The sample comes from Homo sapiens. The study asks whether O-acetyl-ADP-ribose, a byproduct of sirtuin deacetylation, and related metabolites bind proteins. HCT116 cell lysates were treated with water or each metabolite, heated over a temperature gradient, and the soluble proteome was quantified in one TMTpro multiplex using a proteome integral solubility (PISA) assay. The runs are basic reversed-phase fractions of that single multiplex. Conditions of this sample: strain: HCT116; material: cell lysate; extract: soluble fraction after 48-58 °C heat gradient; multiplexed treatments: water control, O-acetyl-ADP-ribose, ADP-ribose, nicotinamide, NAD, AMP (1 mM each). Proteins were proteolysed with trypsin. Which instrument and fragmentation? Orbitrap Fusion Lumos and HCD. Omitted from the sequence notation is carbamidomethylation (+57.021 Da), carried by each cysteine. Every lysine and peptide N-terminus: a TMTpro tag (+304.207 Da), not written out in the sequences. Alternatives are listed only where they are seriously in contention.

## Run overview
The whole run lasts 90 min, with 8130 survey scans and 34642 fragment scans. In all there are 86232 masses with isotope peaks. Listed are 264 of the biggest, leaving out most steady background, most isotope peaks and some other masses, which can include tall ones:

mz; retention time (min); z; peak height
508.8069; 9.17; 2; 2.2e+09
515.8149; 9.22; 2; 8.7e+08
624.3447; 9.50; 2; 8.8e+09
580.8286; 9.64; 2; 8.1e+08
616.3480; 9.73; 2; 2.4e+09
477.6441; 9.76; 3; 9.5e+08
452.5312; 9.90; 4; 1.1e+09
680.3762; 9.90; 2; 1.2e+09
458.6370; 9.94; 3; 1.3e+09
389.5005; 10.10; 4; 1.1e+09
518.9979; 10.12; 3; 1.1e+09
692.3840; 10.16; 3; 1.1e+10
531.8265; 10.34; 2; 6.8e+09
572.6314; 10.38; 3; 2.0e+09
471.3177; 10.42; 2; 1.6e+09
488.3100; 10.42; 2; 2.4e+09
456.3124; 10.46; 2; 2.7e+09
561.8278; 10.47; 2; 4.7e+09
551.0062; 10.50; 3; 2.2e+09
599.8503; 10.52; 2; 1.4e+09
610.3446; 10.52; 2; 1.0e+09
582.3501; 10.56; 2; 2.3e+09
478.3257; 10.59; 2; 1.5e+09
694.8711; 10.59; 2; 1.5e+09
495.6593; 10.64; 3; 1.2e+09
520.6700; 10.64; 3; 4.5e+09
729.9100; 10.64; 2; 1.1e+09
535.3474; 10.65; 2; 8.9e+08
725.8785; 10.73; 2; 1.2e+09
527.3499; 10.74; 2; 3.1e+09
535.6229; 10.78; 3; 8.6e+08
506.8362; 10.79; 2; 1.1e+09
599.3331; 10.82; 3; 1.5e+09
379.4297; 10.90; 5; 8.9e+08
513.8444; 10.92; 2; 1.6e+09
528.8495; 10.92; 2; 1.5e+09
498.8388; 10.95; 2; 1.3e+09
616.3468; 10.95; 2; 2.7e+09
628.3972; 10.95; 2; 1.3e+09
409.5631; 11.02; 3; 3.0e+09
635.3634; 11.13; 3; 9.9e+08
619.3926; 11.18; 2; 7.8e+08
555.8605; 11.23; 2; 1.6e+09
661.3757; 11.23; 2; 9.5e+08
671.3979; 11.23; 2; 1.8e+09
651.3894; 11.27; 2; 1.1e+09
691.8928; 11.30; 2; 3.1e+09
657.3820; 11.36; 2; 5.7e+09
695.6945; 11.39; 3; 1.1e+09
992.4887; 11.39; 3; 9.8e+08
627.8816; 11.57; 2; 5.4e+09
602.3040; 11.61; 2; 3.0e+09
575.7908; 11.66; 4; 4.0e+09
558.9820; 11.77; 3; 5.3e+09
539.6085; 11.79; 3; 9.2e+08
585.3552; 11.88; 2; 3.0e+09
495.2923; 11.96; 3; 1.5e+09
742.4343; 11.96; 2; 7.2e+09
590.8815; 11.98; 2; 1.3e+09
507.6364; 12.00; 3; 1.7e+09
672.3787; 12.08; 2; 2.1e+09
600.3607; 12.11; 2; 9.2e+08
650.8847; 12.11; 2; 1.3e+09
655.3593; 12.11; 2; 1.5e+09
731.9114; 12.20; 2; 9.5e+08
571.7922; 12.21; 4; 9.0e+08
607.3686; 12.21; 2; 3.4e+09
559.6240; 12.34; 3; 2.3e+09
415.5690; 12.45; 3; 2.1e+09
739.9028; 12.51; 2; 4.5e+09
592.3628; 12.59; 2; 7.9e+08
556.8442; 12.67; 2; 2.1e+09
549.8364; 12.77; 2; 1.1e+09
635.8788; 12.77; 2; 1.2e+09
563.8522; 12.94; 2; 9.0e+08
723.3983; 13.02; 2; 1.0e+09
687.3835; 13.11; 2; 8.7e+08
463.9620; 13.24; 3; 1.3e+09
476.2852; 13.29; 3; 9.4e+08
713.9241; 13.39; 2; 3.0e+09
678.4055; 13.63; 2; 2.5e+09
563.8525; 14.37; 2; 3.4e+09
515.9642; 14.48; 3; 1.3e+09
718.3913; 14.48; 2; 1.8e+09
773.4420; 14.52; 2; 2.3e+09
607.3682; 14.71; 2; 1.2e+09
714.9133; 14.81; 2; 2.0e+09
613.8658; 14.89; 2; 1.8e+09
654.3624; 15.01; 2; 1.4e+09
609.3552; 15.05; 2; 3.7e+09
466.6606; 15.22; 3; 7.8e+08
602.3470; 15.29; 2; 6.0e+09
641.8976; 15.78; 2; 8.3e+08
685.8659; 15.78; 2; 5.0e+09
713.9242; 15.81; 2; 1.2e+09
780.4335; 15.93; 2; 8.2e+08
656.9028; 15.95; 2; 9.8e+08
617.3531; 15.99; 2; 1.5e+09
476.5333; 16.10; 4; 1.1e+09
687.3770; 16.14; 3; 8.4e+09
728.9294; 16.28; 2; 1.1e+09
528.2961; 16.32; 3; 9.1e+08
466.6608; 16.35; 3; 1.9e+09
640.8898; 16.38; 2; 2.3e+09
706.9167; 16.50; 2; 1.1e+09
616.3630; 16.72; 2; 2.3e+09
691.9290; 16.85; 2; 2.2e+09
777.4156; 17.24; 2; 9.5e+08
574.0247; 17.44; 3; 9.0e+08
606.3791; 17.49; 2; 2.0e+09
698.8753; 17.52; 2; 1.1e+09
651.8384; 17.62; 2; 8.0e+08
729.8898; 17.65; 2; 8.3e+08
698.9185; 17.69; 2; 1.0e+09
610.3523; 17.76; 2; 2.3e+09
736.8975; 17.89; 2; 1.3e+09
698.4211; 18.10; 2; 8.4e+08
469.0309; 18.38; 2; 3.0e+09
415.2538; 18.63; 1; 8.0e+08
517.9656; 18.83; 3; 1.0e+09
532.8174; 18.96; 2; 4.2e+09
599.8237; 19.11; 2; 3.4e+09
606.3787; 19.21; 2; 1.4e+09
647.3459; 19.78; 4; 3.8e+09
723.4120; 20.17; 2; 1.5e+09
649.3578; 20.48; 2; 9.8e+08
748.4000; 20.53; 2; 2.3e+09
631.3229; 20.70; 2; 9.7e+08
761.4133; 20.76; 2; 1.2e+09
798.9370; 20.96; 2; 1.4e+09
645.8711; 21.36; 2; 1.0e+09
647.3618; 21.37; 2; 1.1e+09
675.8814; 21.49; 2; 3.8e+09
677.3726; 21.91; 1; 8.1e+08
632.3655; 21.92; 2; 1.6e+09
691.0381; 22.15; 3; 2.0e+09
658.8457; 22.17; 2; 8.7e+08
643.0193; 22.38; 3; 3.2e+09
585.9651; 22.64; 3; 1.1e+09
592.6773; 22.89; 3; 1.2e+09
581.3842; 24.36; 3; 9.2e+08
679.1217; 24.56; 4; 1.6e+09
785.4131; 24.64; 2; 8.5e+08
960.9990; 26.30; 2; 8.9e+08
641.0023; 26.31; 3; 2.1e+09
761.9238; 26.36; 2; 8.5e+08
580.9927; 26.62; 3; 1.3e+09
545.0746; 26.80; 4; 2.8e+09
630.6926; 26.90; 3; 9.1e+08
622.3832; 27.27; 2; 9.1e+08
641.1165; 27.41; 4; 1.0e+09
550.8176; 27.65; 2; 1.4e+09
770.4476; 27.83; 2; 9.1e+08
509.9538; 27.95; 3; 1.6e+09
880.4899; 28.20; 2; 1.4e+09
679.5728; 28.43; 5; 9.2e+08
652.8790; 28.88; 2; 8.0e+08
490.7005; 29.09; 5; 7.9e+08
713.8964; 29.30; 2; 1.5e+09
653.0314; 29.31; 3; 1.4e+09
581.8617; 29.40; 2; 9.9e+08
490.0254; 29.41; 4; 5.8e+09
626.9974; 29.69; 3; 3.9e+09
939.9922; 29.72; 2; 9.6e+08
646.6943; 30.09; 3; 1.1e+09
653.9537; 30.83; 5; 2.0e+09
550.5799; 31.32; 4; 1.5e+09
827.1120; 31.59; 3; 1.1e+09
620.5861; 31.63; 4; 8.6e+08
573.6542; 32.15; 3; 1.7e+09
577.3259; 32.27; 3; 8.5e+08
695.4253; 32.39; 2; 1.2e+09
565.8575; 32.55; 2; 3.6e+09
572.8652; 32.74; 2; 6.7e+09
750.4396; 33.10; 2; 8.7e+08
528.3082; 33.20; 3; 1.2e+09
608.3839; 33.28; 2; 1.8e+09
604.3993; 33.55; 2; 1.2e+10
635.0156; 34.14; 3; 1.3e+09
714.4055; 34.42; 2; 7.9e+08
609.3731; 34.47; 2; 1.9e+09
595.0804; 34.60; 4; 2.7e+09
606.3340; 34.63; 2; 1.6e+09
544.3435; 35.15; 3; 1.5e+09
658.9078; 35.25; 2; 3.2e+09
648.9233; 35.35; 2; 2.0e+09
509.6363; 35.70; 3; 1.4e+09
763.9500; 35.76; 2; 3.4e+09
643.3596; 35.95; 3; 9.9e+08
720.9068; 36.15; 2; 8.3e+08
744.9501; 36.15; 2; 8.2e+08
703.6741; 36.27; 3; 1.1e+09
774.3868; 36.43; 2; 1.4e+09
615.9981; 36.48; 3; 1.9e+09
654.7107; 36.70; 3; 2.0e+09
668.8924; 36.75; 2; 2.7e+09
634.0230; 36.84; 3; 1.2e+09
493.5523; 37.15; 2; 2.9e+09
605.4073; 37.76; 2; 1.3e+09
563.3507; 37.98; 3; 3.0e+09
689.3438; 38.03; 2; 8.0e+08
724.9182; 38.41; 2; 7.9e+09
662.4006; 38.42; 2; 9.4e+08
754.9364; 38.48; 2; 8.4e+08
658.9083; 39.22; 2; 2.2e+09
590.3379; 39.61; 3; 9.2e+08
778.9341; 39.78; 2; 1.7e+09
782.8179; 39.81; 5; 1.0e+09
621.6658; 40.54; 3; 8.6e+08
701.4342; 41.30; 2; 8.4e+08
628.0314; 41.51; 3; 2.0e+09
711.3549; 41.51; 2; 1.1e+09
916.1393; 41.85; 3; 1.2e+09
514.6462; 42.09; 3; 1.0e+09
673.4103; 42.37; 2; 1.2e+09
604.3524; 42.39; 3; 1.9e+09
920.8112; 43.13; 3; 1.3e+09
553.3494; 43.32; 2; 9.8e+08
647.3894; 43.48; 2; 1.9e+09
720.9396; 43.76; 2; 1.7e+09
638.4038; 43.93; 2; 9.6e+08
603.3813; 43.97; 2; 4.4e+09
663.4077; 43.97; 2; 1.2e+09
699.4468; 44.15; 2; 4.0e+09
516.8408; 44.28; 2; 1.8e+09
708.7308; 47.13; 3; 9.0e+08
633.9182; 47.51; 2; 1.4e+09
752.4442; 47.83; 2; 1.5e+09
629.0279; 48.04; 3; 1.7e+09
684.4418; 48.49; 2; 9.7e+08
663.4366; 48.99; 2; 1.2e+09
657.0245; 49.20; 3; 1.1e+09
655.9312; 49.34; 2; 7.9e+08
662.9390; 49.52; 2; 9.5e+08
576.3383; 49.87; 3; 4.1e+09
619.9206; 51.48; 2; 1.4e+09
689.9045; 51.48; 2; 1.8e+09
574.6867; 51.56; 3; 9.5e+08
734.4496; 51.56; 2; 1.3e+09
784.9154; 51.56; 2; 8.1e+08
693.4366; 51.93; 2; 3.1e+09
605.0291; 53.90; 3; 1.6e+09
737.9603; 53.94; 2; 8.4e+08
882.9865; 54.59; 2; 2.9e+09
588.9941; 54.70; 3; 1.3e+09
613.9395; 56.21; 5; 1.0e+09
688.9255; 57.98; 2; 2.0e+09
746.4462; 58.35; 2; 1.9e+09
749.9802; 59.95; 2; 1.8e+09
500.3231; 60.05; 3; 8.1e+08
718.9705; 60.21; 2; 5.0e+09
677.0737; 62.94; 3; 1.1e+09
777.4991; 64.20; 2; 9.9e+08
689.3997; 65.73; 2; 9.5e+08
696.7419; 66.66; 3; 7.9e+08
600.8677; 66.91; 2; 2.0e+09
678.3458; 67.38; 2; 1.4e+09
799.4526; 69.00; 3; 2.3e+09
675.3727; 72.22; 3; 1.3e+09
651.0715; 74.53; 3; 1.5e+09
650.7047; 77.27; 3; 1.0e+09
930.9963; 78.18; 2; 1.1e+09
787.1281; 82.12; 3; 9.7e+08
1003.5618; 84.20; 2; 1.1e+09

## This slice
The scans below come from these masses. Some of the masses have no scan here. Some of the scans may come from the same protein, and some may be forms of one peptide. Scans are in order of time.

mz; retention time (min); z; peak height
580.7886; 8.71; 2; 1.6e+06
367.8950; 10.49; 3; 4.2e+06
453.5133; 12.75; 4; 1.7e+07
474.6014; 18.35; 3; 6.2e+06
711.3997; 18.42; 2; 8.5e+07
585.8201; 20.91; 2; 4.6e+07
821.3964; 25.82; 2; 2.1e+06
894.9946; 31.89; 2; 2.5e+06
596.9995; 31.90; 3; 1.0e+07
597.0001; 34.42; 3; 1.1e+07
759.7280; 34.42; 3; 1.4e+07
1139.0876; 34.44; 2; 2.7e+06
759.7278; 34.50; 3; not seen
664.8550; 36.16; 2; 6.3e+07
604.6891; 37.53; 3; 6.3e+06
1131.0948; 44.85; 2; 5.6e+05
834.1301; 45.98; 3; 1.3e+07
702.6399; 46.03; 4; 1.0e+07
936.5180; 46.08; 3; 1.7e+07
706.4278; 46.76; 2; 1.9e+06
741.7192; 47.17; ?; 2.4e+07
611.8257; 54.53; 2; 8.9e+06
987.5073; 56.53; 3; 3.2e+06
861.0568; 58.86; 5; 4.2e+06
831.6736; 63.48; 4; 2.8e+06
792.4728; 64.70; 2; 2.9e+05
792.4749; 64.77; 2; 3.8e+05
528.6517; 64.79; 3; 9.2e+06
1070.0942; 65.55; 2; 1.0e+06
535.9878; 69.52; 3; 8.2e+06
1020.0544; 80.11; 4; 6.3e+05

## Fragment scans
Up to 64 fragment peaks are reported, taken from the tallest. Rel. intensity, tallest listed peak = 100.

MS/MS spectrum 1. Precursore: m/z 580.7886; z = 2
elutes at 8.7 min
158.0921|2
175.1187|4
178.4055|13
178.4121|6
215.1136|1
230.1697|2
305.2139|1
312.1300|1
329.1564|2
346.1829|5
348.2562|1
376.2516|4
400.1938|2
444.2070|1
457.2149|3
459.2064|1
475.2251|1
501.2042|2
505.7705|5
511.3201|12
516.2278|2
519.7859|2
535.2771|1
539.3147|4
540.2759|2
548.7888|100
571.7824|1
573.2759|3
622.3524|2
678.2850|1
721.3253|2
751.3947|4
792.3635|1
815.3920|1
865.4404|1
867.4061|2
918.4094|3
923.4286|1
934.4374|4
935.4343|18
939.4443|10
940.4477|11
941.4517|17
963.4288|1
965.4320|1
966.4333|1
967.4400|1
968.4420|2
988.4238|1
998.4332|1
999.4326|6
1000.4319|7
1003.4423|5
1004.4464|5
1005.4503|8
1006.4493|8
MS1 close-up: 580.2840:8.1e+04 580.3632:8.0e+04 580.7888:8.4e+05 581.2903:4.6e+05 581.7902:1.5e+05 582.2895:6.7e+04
Identified fragments:
175.1187 → y1
346.1829 → y3
475.2251 → y4
376.2516 → b1
539.3147 → b2
815.3920 → b4
158.0921 → y1-17
215.1136 → y2-17
329.1564 → y3-17
457.2149 → y4-18
721.3253 → y6-64
622.3524 → b3-64
751.3947 → b4-64
865.4404 → b5-64
968.4420 → b6-18
348.2562 → a1
511.3201 → a2
548.7888 → prec-64^2
571.7824 → prec-18^2
305.2139 → whole tag
Possible peptides:
1. AYM[+15.9949]ENGR (90%)

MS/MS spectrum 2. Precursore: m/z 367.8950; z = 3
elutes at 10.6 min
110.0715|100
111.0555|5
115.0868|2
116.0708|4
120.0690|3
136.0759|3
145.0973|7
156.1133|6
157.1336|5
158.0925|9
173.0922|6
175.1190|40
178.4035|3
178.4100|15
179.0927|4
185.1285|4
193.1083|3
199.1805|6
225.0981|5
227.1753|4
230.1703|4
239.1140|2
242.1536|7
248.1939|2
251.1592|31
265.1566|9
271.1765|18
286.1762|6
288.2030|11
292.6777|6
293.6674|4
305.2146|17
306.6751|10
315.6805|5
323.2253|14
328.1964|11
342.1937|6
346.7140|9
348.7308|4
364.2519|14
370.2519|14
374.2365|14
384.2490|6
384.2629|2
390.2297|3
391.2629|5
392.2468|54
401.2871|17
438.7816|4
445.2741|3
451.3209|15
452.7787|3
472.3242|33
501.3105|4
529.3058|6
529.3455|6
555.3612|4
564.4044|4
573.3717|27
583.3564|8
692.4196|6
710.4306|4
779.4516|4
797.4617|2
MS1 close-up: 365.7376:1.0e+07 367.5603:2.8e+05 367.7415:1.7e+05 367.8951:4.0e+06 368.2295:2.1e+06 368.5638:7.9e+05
Identified fragments:
175.1190 → y1
288.2030 → y2
401.2871 → y3
472.3242 → y4
573.3717 → y5
710.4306 → y6
392.2468 → b1
529.3058 → b2
265.1566 → b2^2
315.6805 → b3^2
158.0925 → y1-17
271.1765 → y2-17
384.2629 → y3-17
555.3612 → y5-18
692.4196 → y6-18
346.7140 → y6-18^2
306.6751 → b3-18^2
342.1937 → b4-18^2
364.2519 → a1
501.3105 → a2
145.0973 → int TA-28
157.1336 → int AL-28
173.0922 → int TA
185.1285 → int AL
199.1805 → int LL-28
227.1753 → int LL
239.1140 → int HT
286.1762 → int TAL
110.0715 → Imm-H
305.2146 → whole tag
Possible peptides:
1. SHTALLR (99%)

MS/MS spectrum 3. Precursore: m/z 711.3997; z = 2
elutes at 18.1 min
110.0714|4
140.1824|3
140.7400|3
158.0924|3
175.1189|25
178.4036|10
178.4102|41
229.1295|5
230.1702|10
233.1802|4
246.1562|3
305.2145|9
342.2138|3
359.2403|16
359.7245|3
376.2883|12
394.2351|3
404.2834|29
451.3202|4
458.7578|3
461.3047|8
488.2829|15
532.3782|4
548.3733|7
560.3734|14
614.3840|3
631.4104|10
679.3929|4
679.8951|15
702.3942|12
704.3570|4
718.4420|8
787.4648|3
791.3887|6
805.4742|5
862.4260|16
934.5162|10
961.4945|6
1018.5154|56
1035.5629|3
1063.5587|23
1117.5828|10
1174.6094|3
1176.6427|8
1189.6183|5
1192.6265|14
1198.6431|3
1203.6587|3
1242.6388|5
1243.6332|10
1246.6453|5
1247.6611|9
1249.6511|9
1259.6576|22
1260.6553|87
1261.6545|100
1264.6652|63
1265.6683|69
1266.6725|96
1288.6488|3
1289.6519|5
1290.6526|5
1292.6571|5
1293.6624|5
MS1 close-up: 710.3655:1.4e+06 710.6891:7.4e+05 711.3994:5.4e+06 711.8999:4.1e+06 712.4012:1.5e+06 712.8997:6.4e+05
Identified fragments:
175.1189 → y1
246.1562 → y2
359.2403 → y3
488.2829 → y4
704.3570 → y6
791.3887 → y7
862.4260 → y8
961.4945 → y9
1018.5154 → y10
404.2834 → b1
461.3047 → b2
560.3734 → b3
631.4104 → b4
718.4420 → b5
805.4742 → b6
934.5162 → b7
1063.5587 → b8
1176.6427 → b9
158.0924 → y1-17
229.1295 → y2-17
342.2138 → y3-17
787.4648 → b6-18
376.2883 → a1
532.3782 → a3
1035.5629 → a8
702.3942 → prec-18^2
305.2145 → whole tag
Possible peptides:
1. VGVASSEELAR (99%)

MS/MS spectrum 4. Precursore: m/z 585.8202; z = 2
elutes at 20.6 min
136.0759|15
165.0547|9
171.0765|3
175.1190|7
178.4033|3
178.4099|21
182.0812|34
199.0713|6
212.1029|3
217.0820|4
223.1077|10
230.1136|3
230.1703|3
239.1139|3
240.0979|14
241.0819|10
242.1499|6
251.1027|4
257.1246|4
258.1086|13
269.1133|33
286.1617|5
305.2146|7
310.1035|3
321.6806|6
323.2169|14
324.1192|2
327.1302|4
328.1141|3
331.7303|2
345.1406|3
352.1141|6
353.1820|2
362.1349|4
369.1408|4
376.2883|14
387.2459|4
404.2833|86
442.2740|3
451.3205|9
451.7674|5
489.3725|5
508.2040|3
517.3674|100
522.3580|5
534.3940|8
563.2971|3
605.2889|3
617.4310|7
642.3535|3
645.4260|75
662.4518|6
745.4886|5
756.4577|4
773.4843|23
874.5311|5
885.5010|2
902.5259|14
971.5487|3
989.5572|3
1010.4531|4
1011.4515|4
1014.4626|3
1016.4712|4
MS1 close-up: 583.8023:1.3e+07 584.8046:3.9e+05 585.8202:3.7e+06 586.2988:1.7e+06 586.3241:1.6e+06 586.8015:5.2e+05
Identified fragments:
182.0812 → y1
269.1133 → y2
404.2833 → b1
517.3674 → b2
645.4260 → b3
773.4843 → b4
902.5259 → b5
989.5572 → b6
251.1027 → y2-18
508.2040 → y4-18
756.4577 → b4-17
885.5010 → b5-17
971.5487 → b6-18
376.2883 → a1
489.3725 → a2
617.4310 → a3
745.4886 → a4
874.5311 → a5
199.0713 → int ES-18
217.0820 → int ES
230.1136 → int QE-28
240.0979 → int QE-18
242.1499 → int IQ
257.1246 → int QQ
258.1086 → int QE
327.1302 → int QES-18
345.1406 → int QES
136.0759 → Imm-Y
305.2146 → whole tag
Possible peptides:
1. VIQQESY (99%)

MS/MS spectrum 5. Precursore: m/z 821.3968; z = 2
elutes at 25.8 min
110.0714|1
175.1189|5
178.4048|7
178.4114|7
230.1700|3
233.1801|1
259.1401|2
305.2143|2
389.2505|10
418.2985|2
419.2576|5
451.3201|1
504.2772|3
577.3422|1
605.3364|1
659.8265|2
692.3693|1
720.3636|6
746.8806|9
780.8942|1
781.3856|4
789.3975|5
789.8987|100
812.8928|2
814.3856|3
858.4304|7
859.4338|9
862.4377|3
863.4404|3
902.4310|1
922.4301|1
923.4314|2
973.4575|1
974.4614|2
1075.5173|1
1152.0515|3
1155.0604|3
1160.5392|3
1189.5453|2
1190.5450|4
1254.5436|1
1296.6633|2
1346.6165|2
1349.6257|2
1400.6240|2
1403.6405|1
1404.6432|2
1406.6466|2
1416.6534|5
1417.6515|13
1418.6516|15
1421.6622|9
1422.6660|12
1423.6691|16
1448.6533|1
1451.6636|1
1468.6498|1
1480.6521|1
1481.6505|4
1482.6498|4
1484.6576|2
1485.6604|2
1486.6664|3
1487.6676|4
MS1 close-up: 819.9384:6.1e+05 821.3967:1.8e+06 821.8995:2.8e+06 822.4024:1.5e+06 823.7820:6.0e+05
Identified fragments:
175.1189 → y1
389.2505 → y3
504.2772 → y4
922.4301 → y8
419.2576 → b1
605.3364 → b2
720.3636 → b3
862.4377 → b5
259.1401 → y2-17
858.4304 → y8-64
973.4575 → y9-64
1189.5453 → b8-64
577.3422 → a2
692.3693 → a3
789.3975 → prec-64^2
305.2143 → whole tag
Possible peptides:
1. NWDAAM[+15.9949]EDLTR (90%)

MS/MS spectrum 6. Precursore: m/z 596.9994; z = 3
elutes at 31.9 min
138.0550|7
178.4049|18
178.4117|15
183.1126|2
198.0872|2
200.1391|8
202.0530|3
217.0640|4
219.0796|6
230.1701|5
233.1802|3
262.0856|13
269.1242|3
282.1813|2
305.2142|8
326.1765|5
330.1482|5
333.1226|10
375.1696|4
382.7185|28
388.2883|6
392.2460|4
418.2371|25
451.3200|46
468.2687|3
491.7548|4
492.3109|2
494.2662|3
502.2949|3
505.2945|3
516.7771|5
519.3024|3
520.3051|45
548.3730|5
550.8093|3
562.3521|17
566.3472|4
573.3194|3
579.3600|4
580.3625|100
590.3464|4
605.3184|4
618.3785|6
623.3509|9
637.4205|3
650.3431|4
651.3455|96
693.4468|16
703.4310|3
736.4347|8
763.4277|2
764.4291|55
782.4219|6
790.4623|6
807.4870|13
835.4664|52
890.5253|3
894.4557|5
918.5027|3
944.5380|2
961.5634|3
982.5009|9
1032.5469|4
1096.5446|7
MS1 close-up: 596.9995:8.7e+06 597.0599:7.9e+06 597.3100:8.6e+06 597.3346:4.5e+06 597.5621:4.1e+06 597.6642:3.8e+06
Identified fragments:
451.3200 → y1
580.3625 → y2
693.4468 → y3
807.4870 → y4
392.2460 → b1
520.3051 → b2
651.3455 → b3
764.4291 → b4
835.4664 → b5
982.5009 → b6
1096.5446 → b7
562.3521 → y2-18
790.4623 → y4-17
890.5253 → y5-64
961.5634 → y6-64
502.2949 → b2-18
918.5027 → b6-64
1032.5469 → b7-64
492.3109 → a2
623.3509 → a3
736.4347 → a4
219.0796 → int AM[+15.9949]
262.0856 → int M[+15.9949]N
333.1226 → int AM[+15.9949]N
375.1696 → int M[+15.9949]NI
305.2142 → whole tag
Possible peptides:
1. SQMLAM[+15.9949]NIEK (99%)

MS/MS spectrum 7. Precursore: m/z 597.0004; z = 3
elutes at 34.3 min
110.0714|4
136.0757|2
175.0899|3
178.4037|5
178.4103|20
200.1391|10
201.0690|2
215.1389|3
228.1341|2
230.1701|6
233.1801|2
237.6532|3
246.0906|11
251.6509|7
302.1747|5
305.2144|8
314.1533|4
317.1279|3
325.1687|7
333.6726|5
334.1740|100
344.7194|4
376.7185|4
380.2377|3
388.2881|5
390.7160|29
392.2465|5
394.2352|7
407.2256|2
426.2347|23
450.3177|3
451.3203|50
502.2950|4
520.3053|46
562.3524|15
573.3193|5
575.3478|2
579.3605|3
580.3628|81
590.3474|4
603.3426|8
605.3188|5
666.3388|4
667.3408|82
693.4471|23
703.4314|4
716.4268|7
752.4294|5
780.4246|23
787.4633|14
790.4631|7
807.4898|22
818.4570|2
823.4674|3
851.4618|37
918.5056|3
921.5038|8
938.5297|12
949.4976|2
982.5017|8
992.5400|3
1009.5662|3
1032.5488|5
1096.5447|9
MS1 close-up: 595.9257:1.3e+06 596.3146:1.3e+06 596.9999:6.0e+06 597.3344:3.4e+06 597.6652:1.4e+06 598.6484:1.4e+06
Same precursor as scan 6, but 2 min later. A modification may sit on another residue here, which would move the fragments between the two sites. Recurring here: scan 6's b1, b2, b6, b7, y1, y2, y3 and y4.
Identified fragments:
451.3203 → y1
580.3628 → y2
693.4471 → y3
807.4898 → y4
938.5297 → y5
1009.5662 → y6
392.2465 → b1
520.3053 → b2
667.3408 → b3
780.4246 → b4
851.4618 → b5
982.5017 → b6
1096.5447 → b7
562.3524 → y2-18
790.4631 → y4-17
921.5038 → y5-17
992.5400 → y6-17
502.2950 → b2-18
603.3426 → b3-64
716.4268 → b4-64
787.4633 → b5-64
918.5056 → b6-64
1032.5488 → b7-64
752.4294 → a4
823.4674 → a5
200.1391 → int NI-28
228.1341 → int NI
246.0906 → int MN
317.1279 → int AMN
305.2144 → whole tag
Possible peptides:
1. SQM[+15.9949]LAMNIEK (99%)

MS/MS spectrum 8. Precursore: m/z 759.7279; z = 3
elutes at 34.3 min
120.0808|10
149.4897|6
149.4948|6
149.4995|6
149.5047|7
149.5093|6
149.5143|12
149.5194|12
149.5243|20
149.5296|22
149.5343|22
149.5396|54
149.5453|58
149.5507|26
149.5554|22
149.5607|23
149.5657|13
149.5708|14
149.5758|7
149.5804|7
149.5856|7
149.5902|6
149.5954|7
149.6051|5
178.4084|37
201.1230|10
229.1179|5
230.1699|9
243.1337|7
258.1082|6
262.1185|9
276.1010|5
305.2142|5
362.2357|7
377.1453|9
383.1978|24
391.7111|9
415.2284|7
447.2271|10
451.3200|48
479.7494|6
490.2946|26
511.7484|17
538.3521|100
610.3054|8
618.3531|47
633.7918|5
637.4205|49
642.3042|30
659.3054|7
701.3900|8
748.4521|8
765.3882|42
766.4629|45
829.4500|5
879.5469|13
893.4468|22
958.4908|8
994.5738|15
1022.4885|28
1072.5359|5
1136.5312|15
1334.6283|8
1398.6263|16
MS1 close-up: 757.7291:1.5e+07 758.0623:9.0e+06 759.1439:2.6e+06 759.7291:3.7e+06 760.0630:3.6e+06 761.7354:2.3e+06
Identified fragments:
451.3200 → y1
538.3521 → y2
637.4205 → y3
766.4629 → y4
879.5469 → y5
994.5738 → y6
362.2357 → b1
490.2946 → b2
618.3531 → b3
765.3882 → b4
893.4468 → b5
1022.4885 → b6
1136.5312 → b7
1398.6263 → b9
748.4521 → y4-18
701.3900 → b4-64
829.4500 → b5-64
958.4908 → b6-64
1072.5359 → b7-64
1334.6283 → b9-64
201.1230 → int DI-28
229.1179 → int DI
243.1337 → int IE
258.1082 → int QE
262.1185 → int NF
276.1010 → int QM[+15.9949]
377.1453 → int NFD
120.0808 → Imm-F
305.2142 → whole tag
Possible peptides:
1. GQQM[+15.9949]QENFDIEVSK (99%)

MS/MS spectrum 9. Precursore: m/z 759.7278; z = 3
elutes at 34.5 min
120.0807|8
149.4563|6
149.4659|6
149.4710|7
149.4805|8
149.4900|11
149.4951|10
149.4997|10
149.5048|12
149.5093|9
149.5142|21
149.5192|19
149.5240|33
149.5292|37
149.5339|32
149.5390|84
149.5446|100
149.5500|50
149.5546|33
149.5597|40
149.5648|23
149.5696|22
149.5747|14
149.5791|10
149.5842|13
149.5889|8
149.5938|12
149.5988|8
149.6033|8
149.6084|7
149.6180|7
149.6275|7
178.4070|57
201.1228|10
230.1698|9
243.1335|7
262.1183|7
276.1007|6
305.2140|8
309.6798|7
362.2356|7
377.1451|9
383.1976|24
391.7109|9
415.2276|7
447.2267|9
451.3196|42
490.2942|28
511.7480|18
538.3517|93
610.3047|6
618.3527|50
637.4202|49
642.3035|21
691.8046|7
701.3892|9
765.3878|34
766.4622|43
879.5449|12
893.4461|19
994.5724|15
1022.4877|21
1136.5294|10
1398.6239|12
Same precursor as scan 8 and at about the same time. Shared peaks include that scan's b7, b9, y1, y2, y3, y4, y5 and y6.
Identified fragments:
451.3196 → y1
538.3517 → y2
637.4202 → y3
766.4622 → y4
879.5449 → y5
994.5724 → y6
362.2356 → b1
490.2942 → b2
618.3527 → b3
765.3878 → b4
893.4461 → b5
1022.4877 → b6
1136.5294 → b7
1398.6239 → b9
701.3892 → b4-64
377.1451 → int NFD
120.0807 → Imm-F
305.2140 → whole tag
Possible peptides:
1. GQQM[+15.9949]QENFDIEVSK (99%)

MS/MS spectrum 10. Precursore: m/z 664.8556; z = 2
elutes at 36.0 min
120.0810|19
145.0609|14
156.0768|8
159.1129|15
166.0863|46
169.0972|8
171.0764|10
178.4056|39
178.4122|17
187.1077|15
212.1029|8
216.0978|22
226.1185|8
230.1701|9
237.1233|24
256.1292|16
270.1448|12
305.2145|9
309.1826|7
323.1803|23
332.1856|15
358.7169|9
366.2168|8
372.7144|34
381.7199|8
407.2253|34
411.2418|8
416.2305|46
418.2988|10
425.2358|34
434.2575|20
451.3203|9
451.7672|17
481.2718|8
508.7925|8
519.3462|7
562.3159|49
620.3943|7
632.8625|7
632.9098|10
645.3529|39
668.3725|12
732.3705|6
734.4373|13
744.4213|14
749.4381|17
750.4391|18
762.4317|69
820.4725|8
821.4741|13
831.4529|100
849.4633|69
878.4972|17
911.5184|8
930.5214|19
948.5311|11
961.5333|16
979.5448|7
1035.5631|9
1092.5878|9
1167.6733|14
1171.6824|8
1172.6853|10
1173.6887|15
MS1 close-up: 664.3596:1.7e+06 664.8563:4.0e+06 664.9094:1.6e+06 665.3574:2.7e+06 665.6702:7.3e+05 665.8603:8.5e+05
Identified fragments:
166.0863 → y1
237.1233 → y2
434.2575 → b1
562.3159 → b2
762.4317 → b4
849.4633 → b5
948.5311 → b6
1035.5631 → b7
1092.5878 → b8
645.3529 → b3-18
744.4213 → b4-18
831.4529 → b5-18
930.5214 → b6-18
734.4373 → a4
821.4741 → a5
145.0609 → int SG
159.1129 → int VS-28
169.0972 → int VS-18
187.1077 → int VS
216.0978 → int SGA
120.0810 → Imm-F
305.2145 → whole tag
Possible peptides:
1. EQTVSVSGAF (99%)

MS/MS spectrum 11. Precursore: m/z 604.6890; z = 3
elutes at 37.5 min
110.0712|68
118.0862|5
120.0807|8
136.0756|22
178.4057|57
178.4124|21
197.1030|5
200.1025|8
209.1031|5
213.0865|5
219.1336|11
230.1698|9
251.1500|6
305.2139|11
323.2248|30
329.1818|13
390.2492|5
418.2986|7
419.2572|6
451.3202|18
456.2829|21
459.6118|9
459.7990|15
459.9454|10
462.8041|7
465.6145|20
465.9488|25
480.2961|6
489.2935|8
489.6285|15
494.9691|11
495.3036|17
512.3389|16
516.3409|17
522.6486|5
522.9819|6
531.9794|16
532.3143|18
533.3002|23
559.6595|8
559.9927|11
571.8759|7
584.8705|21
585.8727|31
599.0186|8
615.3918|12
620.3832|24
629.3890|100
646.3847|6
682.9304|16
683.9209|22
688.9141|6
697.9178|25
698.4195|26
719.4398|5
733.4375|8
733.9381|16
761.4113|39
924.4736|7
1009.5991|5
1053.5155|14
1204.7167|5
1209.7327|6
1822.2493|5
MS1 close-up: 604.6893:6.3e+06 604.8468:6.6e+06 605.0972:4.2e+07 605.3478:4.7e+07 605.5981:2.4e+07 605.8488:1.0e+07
Identified fragments: -
Possible peptides: no confident match

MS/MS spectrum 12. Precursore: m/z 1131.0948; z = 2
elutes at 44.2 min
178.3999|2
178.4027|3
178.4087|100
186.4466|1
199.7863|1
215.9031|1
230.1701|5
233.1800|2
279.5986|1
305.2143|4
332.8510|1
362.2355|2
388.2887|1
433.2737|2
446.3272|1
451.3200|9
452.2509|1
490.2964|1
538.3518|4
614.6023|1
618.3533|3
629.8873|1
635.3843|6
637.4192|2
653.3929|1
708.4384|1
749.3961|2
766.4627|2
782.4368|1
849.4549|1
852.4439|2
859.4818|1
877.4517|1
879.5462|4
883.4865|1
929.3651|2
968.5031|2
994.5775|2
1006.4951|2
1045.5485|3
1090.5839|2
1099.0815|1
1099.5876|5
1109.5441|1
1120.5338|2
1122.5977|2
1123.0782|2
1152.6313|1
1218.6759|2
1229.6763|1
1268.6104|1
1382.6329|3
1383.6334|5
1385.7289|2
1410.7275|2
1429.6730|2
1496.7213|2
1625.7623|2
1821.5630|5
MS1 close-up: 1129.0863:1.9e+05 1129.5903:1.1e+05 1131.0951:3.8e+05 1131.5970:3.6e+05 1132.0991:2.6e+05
Compared with scan 9, this peptide measures about 15.99 Da lighter. Shared peaks include that scan's b2, b3, y1, y2, y3, y4, y5 and y6. Shifted by that mass: that scan's b4 to 749.3961, b5 to 877.4517, b6 to 1006.4951, b7 to 1120.5338, b9 to 1382.6329.
Identified fragments:
451.3200 → y1
538.3518 → y2
637.4192 → y3
766.4627 → y4
879.5462 → y5
994.5775 → y6
362.2355 → b1
490.2964 → b2
618.3533 → b3
749.3961 → b4
877.4517 → b5
1006.4951 → b6
1120.5338 → b7
1382.6329 → b9
849.4549 → a5
305.2143 → whole tag
Possible peptides:
1. GQQMQENFDIEVSK (99%)

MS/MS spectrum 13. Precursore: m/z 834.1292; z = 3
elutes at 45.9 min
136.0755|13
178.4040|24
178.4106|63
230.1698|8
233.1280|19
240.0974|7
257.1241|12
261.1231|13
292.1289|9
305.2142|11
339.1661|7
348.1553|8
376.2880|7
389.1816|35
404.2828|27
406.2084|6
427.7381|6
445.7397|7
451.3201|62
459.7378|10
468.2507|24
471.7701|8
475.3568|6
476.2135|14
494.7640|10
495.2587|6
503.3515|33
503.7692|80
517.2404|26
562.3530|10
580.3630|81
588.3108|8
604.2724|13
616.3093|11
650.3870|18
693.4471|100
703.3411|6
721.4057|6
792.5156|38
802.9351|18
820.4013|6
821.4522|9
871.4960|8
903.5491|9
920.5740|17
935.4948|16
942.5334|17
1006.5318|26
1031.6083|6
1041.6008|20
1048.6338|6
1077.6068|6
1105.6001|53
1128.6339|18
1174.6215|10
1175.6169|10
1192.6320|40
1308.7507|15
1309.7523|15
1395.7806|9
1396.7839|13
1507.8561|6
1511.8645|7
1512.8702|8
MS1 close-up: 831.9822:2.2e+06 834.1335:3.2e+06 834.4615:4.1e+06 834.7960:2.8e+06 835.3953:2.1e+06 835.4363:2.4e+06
Identified fragments:
451.3201 → y1
580.3630 → y2
693.4471 → y3
792.5156 → y4
920.5740 → y5
1048.6338 → y6
1308.7507 → y8
1395.7806 → y9
404.2828 → b1
503.3515 → b2
650.3870 → b3
821.4522 → b5
935.4948 → b6
1006.5318 → b7
1105.6001 → b8
1192.6320 → b9
562.3530 → y2-18
903.5491 → y5-17
1031.6083 → y6-17
871.4960 → b6-64
942.5334 → b7-64
1041.6008 → b8-64
1128.6339 → b9-64
1174.6215 → b9-18
376.2880 → a1
475.3568 → a2
1077.6068 → a8
233.1280 → int PY-28
257.1241 → int QQ
261.1231 → int PY
292.1289 → int YQ
348.1553 → int SPY
389.1816 → int PYQ
476.2135 → int SPYQ
517.2404 → int PYQQ
616.3093 → int PYQQV
136.0755 → Imm-Y
305.2142 → whole tag
1175.6169 → b9-18 13C
1309.7523 → y8 13C
1396.7839 → y9 13C
Possible peptides:
1. VVM[+15.9949]GNNAVSPYQQVIEK (99%)

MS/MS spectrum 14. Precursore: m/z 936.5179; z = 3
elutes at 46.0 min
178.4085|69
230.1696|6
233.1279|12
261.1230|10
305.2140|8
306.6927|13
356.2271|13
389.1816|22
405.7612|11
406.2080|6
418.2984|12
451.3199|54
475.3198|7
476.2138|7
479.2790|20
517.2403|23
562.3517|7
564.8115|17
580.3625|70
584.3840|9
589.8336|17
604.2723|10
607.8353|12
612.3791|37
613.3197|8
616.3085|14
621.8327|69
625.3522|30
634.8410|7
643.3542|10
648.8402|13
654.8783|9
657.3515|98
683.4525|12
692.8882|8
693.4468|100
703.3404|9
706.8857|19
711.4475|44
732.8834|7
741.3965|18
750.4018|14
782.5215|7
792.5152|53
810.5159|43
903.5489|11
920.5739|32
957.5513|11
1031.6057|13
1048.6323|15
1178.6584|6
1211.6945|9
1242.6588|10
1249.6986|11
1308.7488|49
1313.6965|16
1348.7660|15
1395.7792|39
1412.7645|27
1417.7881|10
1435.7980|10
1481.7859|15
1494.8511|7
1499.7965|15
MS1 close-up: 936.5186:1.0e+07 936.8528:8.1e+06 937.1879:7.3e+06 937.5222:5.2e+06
Against scan 13, the neutral mass is about 307.17 Da heavier. Recurring here: scan 13's y1, y2, y3, y4, y5, y6, y8 and y9. Moved by the same mass: that scan's b1 to 711.4475 (b4 here), b2 to 810.5159 (b5 here), b3 to 957.5513 (b6 here), b6 to 1242.6588 (b9 here), b7 to 1313.6965 (b10 here).
Identified fragments:
451.3199 → y1
580.3625 → y2
693.4468 → y3
792.5152 → y4
920.5739 → y5
1048.6323 → y6
1211.6945 → y7
1308.7488 → y8
654.8783 → y8^2
1395.7792 → y9
1494.8511 → y10
418.2984 → b1
475.3198 → b2
612.3791 → b3
306.6927 → b3^2
711.4475 → b4
356.2271 → b4^2
810.5159 → b5
405.7612 → b5^2
957.5513 → b6
479.2790 → b6^2
564.8115 → b8^2
1242.6588 → b9
621.8327 → b9^2
1313.6965 → b10
657.3515 → b10^2
1412.7645 → b11
706.8857 → b11^2
1499.7965 → b12
750.4018 → b12^2
562.3517 → y2-18
903.5489 → y5-17
1031.6057 → y6-17
1178.6584 → b9-64
613.3197 → b9-17^2
1249.6986 → b10-64
648.8402 → b10-17^2
1348.7660 → b11-64
1435.7980 → b12-64
1481.7859 → b12-18
741.3965 → b12-18^2
584.3840 → a3
683.4525 → a4
782.5215 → a5
233.1279 → int PY-28
261.1230 → int PY
389.1816 → int PYQ
476.2138 → int SPYQ
517.2403 → int PYQQ
616.3085 → int PYQQV
305.2140 → whole tag
Possible peptides:
1. LGHVVM[+15.9949]GNNAVSPYQQVIEK (99%)

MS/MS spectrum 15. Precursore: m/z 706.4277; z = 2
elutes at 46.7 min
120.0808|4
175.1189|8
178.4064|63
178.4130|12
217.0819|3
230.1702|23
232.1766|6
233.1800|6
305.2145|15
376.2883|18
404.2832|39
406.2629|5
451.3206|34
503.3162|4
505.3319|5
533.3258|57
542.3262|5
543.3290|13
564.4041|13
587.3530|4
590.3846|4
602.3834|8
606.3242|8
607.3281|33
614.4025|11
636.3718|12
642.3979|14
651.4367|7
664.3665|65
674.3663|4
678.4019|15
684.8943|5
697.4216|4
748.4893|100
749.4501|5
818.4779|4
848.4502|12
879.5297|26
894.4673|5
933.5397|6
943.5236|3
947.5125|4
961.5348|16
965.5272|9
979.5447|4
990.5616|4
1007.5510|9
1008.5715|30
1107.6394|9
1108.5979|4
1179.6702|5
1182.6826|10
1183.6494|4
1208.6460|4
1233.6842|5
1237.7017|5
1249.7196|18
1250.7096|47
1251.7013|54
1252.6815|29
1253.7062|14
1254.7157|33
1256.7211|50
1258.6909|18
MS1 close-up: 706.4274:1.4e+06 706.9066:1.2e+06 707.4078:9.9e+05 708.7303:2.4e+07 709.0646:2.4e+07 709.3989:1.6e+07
Identified fragments:
451.3206 → y1
564.4041 → y2
651.4367 → y3
748.4893 → y4
879.5297 → y5
1008.5715 → y6
404.2832 → b1
533.3258 → b2
664.3665 → b3
848.4502 → b5
961.5348 → b6
990.5616 → y6-18
943.5236 → b6-18
376.2883 → a1
505.3319 → a2
636.3718 → a3
933.5397 → a6
697.4216 → prec-18^2
305.2145 → whole tag
Possible peptides:
1. VEMPSLK (99%)

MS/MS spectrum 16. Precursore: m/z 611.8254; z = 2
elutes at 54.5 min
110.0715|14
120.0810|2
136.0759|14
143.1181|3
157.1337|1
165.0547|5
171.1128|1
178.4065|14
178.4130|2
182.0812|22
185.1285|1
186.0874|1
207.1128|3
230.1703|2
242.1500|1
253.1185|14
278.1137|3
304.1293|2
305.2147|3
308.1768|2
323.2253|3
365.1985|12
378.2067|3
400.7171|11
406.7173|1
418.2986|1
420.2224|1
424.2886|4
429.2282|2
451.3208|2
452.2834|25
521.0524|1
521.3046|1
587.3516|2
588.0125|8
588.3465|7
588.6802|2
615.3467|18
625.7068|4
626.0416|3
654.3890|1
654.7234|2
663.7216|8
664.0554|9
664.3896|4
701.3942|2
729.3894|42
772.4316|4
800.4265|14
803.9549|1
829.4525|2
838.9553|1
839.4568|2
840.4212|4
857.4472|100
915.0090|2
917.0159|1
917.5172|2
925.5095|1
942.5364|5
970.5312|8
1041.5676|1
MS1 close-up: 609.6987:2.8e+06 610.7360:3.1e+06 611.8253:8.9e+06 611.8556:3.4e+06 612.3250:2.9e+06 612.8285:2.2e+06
Identified fragments:
182.0812 → y1
253.1185 → y2
452.2834 → b1
615.3467 → b2
729.3894 → b3
800.4265 → b4
857.4472 → b5
970.5312 → b6
1041.5676 → b7
840.4212 → b5-17
424.2886 → a1
587.3516 → a2
701.3942 → a3
772.4316 → a4
829.4525 → a5
942.5364 → a6
143.1181 → int GL-28
157.1337 → int LA-28
171.1128 → int GL
185.1285 → int LA
186.0874 → int NA
242.1500 → int AGL
278.1137 → int YN
120.0810 → Imm-F
136.0759 → Imm-Y
305.2147 → whole tag
Possible peptides:
1. FYNAGLAY (99%)

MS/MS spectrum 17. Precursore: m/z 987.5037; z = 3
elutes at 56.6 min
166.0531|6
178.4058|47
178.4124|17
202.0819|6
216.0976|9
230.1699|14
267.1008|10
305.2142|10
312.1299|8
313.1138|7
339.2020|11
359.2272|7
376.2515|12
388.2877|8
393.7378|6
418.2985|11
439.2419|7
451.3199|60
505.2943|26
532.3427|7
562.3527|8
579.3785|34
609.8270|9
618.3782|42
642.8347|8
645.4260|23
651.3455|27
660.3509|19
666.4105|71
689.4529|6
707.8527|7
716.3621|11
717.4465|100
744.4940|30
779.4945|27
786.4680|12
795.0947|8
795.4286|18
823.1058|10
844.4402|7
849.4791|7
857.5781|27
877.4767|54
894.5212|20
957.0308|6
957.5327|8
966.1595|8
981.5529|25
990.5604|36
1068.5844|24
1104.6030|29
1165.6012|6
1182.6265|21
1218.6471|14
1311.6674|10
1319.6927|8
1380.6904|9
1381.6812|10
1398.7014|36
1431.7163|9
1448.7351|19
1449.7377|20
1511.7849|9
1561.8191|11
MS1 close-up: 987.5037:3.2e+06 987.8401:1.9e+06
Identified fragments:
451.3199 → y1
579.3785 → y2
666.4105 → y3
779.4945 → y4
894.5212 → y5
981.5529 → y6
1068.5844 → y7
1182.6265 → y8
1311.6674 → y9
1398.7014 → y10
1511.7849 → y11
376.2515 → b1
505.2943 → b2
618.3782 → b3
717.4465 → b4
877.4767 → b5
990.5604 → b6
1104.6030 → b7
1218.6471 → b8
1319.6927 → b9
1448.7351 → b10
1561.8191 → b11
562.3527 → y2-17
1165.6012 → y8-17
1380.6904 → y10-18
1381.6812 → y10-17
1431.7163 → b10-17
689.4529 → a4
849.4791 → a5
202.0819 → int NS
216.0976 → int NT
305.2142 → whole tag
1449.7377 → b10 13C
Possible peptides:
1. AELVCLNNTEISENSSDLSQK picked at isotope +1 (90%)

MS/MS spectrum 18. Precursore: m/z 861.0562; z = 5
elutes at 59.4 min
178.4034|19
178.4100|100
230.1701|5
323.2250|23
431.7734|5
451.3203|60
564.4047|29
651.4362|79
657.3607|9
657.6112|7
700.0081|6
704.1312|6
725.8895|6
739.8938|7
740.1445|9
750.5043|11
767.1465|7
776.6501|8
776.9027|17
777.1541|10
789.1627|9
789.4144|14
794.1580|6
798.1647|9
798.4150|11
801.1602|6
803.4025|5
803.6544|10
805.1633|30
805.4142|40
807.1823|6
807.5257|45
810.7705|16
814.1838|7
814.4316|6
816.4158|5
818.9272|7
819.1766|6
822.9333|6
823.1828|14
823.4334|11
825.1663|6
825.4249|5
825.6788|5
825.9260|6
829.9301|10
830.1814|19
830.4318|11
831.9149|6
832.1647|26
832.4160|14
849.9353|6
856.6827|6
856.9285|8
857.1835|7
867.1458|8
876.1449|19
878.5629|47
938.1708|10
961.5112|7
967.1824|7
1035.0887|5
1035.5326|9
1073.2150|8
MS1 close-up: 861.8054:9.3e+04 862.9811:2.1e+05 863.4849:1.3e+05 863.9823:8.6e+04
Identified fragments: -
Possible peptides: no peptide assigned

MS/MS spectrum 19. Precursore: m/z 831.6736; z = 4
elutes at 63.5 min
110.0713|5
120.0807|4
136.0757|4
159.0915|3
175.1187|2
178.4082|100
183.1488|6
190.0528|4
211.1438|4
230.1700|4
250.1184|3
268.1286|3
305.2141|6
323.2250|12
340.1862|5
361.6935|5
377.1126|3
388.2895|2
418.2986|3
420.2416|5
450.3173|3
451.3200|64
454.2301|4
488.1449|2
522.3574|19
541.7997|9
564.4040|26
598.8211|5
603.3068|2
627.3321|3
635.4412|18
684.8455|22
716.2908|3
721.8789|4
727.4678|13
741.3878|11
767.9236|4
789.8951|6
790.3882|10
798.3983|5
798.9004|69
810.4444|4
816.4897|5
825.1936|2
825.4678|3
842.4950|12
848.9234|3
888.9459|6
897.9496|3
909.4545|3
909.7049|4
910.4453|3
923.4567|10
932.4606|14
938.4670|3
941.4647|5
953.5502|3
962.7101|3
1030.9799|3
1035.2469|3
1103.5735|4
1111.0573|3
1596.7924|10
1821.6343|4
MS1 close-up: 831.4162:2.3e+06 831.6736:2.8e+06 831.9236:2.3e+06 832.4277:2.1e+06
Identified fragments:
451.3200 → y1
564.4040 → y2
727.4678 → y3
842.4950 → y4
1103.5735 → y6
721.8789 → y9^2
418.2986 → b1
816.4897 → b5
953.5502 → b6
541.7997 → b7^2
598.8211 → b8^2
627.3321 → b9^2
684.8455 → b10^2
741.3878 → b11^2
1596.7924 → b12
798.9004 → b12^2
897.9496 → b14^2
941.4647 → b15^2
1111.0573 → b18^2
825.4678 → y4-17
789.8951 → b12-18^2
790.3882 → b12-17^2
888.9459 → b14-18^2
932.4606 → b15-18^2
183.1488 → int PL-28
211.1438 → int PL
340.1862 → int PLE
377.1126 → int NM[+15.9949]D
454.2301 → int PLEN
716.2908 → int PLENM[+15.9949]D
110.0713 → Imm-H
136.0757 → Imm-Y
305.2141 → whole tag
Possible peptides:
1. LLNGNHENGDLDPTSPLENM[+15.9949]DYIK (99%)

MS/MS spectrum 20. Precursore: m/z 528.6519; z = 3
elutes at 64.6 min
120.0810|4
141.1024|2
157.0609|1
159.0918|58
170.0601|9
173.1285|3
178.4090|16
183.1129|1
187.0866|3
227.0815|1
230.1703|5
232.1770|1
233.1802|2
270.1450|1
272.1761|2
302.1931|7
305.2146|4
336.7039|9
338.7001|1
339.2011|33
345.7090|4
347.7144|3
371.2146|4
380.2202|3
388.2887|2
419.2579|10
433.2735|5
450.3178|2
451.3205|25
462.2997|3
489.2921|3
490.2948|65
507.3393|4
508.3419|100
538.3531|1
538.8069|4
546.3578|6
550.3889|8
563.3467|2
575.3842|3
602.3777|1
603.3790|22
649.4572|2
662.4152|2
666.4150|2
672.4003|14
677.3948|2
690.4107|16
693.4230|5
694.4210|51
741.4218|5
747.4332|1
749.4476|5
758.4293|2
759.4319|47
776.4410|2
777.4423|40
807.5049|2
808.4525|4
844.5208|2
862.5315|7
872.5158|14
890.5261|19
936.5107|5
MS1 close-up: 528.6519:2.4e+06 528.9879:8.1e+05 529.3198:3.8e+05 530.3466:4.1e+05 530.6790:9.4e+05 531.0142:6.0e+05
Identified fragments:
451.3205 → y1
508.3419 → y2
694.4210 → y3
347.7144 → y3^2
807.5049 → y4
419.2579 → b1
490.2948 → b2
603.3790 → b3
690.4107 → b4
777.4423 → b5
890.5261 → b6
677.3948 → y3-17
339.2011 → y3-17^2
672.4003 → b4-18
759.4319 → b5-18
872.5158 → b6-18
462.2997 → a2
575.3842 → a3
662.4152 → a4
749.4476 → a5
862.5315 → a6
159.0918 → Imm-W
305.2146 → whole tag
Possible peptides:
1. NALSSLWGK (99%)

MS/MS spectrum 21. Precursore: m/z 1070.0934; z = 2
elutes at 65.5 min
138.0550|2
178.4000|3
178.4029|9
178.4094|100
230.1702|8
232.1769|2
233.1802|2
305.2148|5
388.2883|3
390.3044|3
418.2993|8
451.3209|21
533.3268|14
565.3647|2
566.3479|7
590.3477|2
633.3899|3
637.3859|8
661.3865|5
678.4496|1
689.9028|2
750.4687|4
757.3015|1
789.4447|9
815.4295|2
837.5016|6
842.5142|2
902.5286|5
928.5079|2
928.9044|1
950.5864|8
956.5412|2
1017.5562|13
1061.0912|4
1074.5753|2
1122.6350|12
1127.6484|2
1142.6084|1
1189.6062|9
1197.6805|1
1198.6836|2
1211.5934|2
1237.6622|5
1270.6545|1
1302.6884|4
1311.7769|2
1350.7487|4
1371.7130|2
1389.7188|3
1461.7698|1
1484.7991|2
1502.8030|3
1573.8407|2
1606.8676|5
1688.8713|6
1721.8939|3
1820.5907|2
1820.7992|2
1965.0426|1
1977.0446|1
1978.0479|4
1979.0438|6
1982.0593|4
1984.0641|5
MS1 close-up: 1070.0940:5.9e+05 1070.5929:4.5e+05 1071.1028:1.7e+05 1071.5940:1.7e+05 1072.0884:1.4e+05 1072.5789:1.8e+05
Identified fragments:
451.3209 → y1
566.3479 → y2
637.3859 → y3
750.4687 → y4
837.5016 → y5
950.5864 → y6
1122.6350 → y8
1237.6622 → y9
1350.7487 → y10
1606.8676 → y13
1721.8939 → y14
418.2993 → b1
533.3268 → b2
590.3477 → b3
661.3865 → b4
789.4447 → b5
902.5286 → b6
1017.5562 → b7
1074.5753 → b8
1189.6062 → b9
1302.6884 → b10
1389.7188 → b11
1502.8030 → b12
1573.8407 → b13
1688.8713 → b14
1461.7698 → y11-17
1371.7130 → b11-18
1484.7991 → b12-18
390.3044 → a1
633.3899 → a4
1061.0912 → prec-18^2
305.2148 → whole tag
Possible peptides:
1. LDGAQLDGDLSLADK (99%)

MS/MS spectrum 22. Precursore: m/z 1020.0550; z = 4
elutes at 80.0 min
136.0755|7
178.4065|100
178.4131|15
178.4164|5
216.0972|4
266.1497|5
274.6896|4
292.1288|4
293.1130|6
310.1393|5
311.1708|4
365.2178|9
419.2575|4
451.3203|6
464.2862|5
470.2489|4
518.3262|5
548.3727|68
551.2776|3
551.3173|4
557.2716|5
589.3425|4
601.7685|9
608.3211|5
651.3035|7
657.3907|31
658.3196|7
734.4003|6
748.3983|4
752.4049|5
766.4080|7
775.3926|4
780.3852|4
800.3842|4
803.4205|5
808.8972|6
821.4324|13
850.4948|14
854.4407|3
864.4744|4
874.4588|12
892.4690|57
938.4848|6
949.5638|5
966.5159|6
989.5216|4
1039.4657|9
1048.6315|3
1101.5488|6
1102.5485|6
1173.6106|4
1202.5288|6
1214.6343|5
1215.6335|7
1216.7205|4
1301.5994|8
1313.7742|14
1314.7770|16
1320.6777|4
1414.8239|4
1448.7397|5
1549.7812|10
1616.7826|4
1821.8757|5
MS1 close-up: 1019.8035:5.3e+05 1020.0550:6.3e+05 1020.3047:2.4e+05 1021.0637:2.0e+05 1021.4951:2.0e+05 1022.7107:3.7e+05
Identified fragments:
451.3203 → y1
548.3727 → y2
274.6896 → y2^2
850.4948 → y5
949.5638 → y6
1048.6315 → y7
1216.7205 → y9
1313.7742 → y10
657.3907 → y10^2
1414.8239 → y11
419.2575 → b1
518.3262 → b2
734.4003 → b4
821.4324 → b5
892.4690 → b6
989.5216 → b7
1173.6106 → b9
1320.6777 → b10
1448.7397 → b11
1549.7812 → b12
803.4205 → b5-18
874.4588 → b6-18
864.4744 → a6
216.0972 → int NT
266.1497 → int APP
311.1708 → int PVN
365.2178 → int PPAV
464.2862 → int PPAVV
551.3173 → int PPAVVS
557.2716 → int PPSFQ
658.3196 → int PPSFQT
1314.7770 → y10 13C
Possible peptides:
1. NVSESAPPSFQTPVNTVSSTNLVTPPAVVSSQPK picked at isotope +2 (98%)

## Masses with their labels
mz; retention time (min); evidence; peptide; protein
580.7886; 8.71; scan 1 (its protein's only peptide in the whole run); AYM[+15.9949]ENGR; PM20D2 (rests on one peptide)
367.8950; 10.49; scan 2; SHTALLR; LAMP2
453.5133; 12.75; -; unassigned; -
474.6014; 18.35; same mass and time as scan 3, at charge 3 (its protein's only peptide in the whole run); VGVASSEELAR; SNAP29 (rests on one peptide)
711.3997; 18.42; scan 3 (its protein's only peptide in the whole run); VGVASSEELAR; SNAP29 (rests on one peptide)
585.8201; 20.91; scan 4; VIQQESY; EIF3E
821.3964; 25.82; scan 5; NWDAAM[+15.9949]EDLTR; EIF3E
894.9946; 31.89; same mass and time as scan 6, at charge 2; SQMLAM[+15.9949]NIEK; EIF3E
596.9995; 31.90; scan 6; SQMLAM[+15.9949]NIEK; EIF3E
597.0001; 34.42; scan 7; SQM[+15.9949]LAMNIEK; EIF3E
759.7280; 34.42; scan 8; GQQM[+15.9949]QENFDIEVSK; DDHD1
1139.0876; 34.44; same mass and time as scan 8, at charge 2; GQQM[+15.9949]QENFDIEVSK; DDHD1
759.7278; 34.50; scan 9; GQQM[+15.9949]QENFDIEVSK; DDHD1
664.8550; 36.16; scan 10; EQTVSVSGAF; LAMP2
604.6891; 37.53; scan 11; unassigned; -
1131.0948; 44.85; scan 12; GQQMQENFDIEVSK; DDHD1
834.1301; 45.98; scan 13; VVM[+15.9949]GNNAVSPYQQVIEK; EIF3E
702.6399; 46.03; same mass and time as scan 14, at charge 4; LGHVVM[+15.9949]GNNAVSPYQQVIEK; EIF3E
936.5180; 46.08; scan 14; LGHVVM[+15.9949]GNNAVSPYQQVIEK; EIF3E
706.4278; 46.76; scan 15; VEMPSLK; AHNAK2
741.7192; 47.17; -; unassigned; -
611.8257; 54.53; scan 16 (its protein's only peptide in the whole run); FYNAGLAY; RDH11 (rests on one peptide)
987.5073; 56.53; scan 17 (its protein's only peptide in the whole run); AELVCLNNTEISENSSDLSQK picked at isotope +1; RAI14 (rests on one peptide)
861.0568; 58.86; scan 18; unassigned; -
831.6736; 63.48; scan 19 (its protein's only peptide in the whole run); LLNGNHENGDLDPTSPLENM[+15.9949]DYIK; ATF7IP (rests on one peptide)
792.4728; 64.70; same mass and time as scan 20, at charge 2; NALSSLWGK; EIF3E
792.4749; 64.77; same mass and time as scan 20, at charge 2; NALSSLWGK; EIF3E
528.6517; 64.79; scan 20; NALSSLWGK; EIF3E
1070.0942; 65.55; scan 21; LDGAQLDGDLSLADK; AHNAK2
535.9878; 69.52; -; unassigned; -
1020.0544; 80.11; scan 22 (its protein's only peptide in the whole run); NVSESAPPSFQTPVNTVSSTNLVTPPAVVSSQPK picked at isotope +2; ATF7IP (rests on one peptide)

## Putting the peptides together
- Scans 2 and 10: 2 peptides of Lysosome-associated membrane glycoprotein 2 (LAMP2, P13473). These scans cover residues 267-273 and 334-343 of its 410 residues.
- Scans 4, 5, 6, 7, 13, 14 and 20: 6 peptides of Eukaryotic translation initiation factor 3 subunit E (EIF3E, P60228). These scans cover residues 164-172, 181-191, 280-286, 388-407 and 415-424 of its 445 residues.
- Scans 15 and 21: 2 peptides of Protein AHNAK2 (AHNAK2, Q8IVF2). These scans cover residues 1305-1319 and 2074-2080 of its 5795 residues.
- Scans 19 and 22: 2 peptides of Activating transcription factor 7-interacting protein 1 (ATF7IP, Q6VMQ6). These scans cover residues 43-66 and 704-737 of its 1270 residues.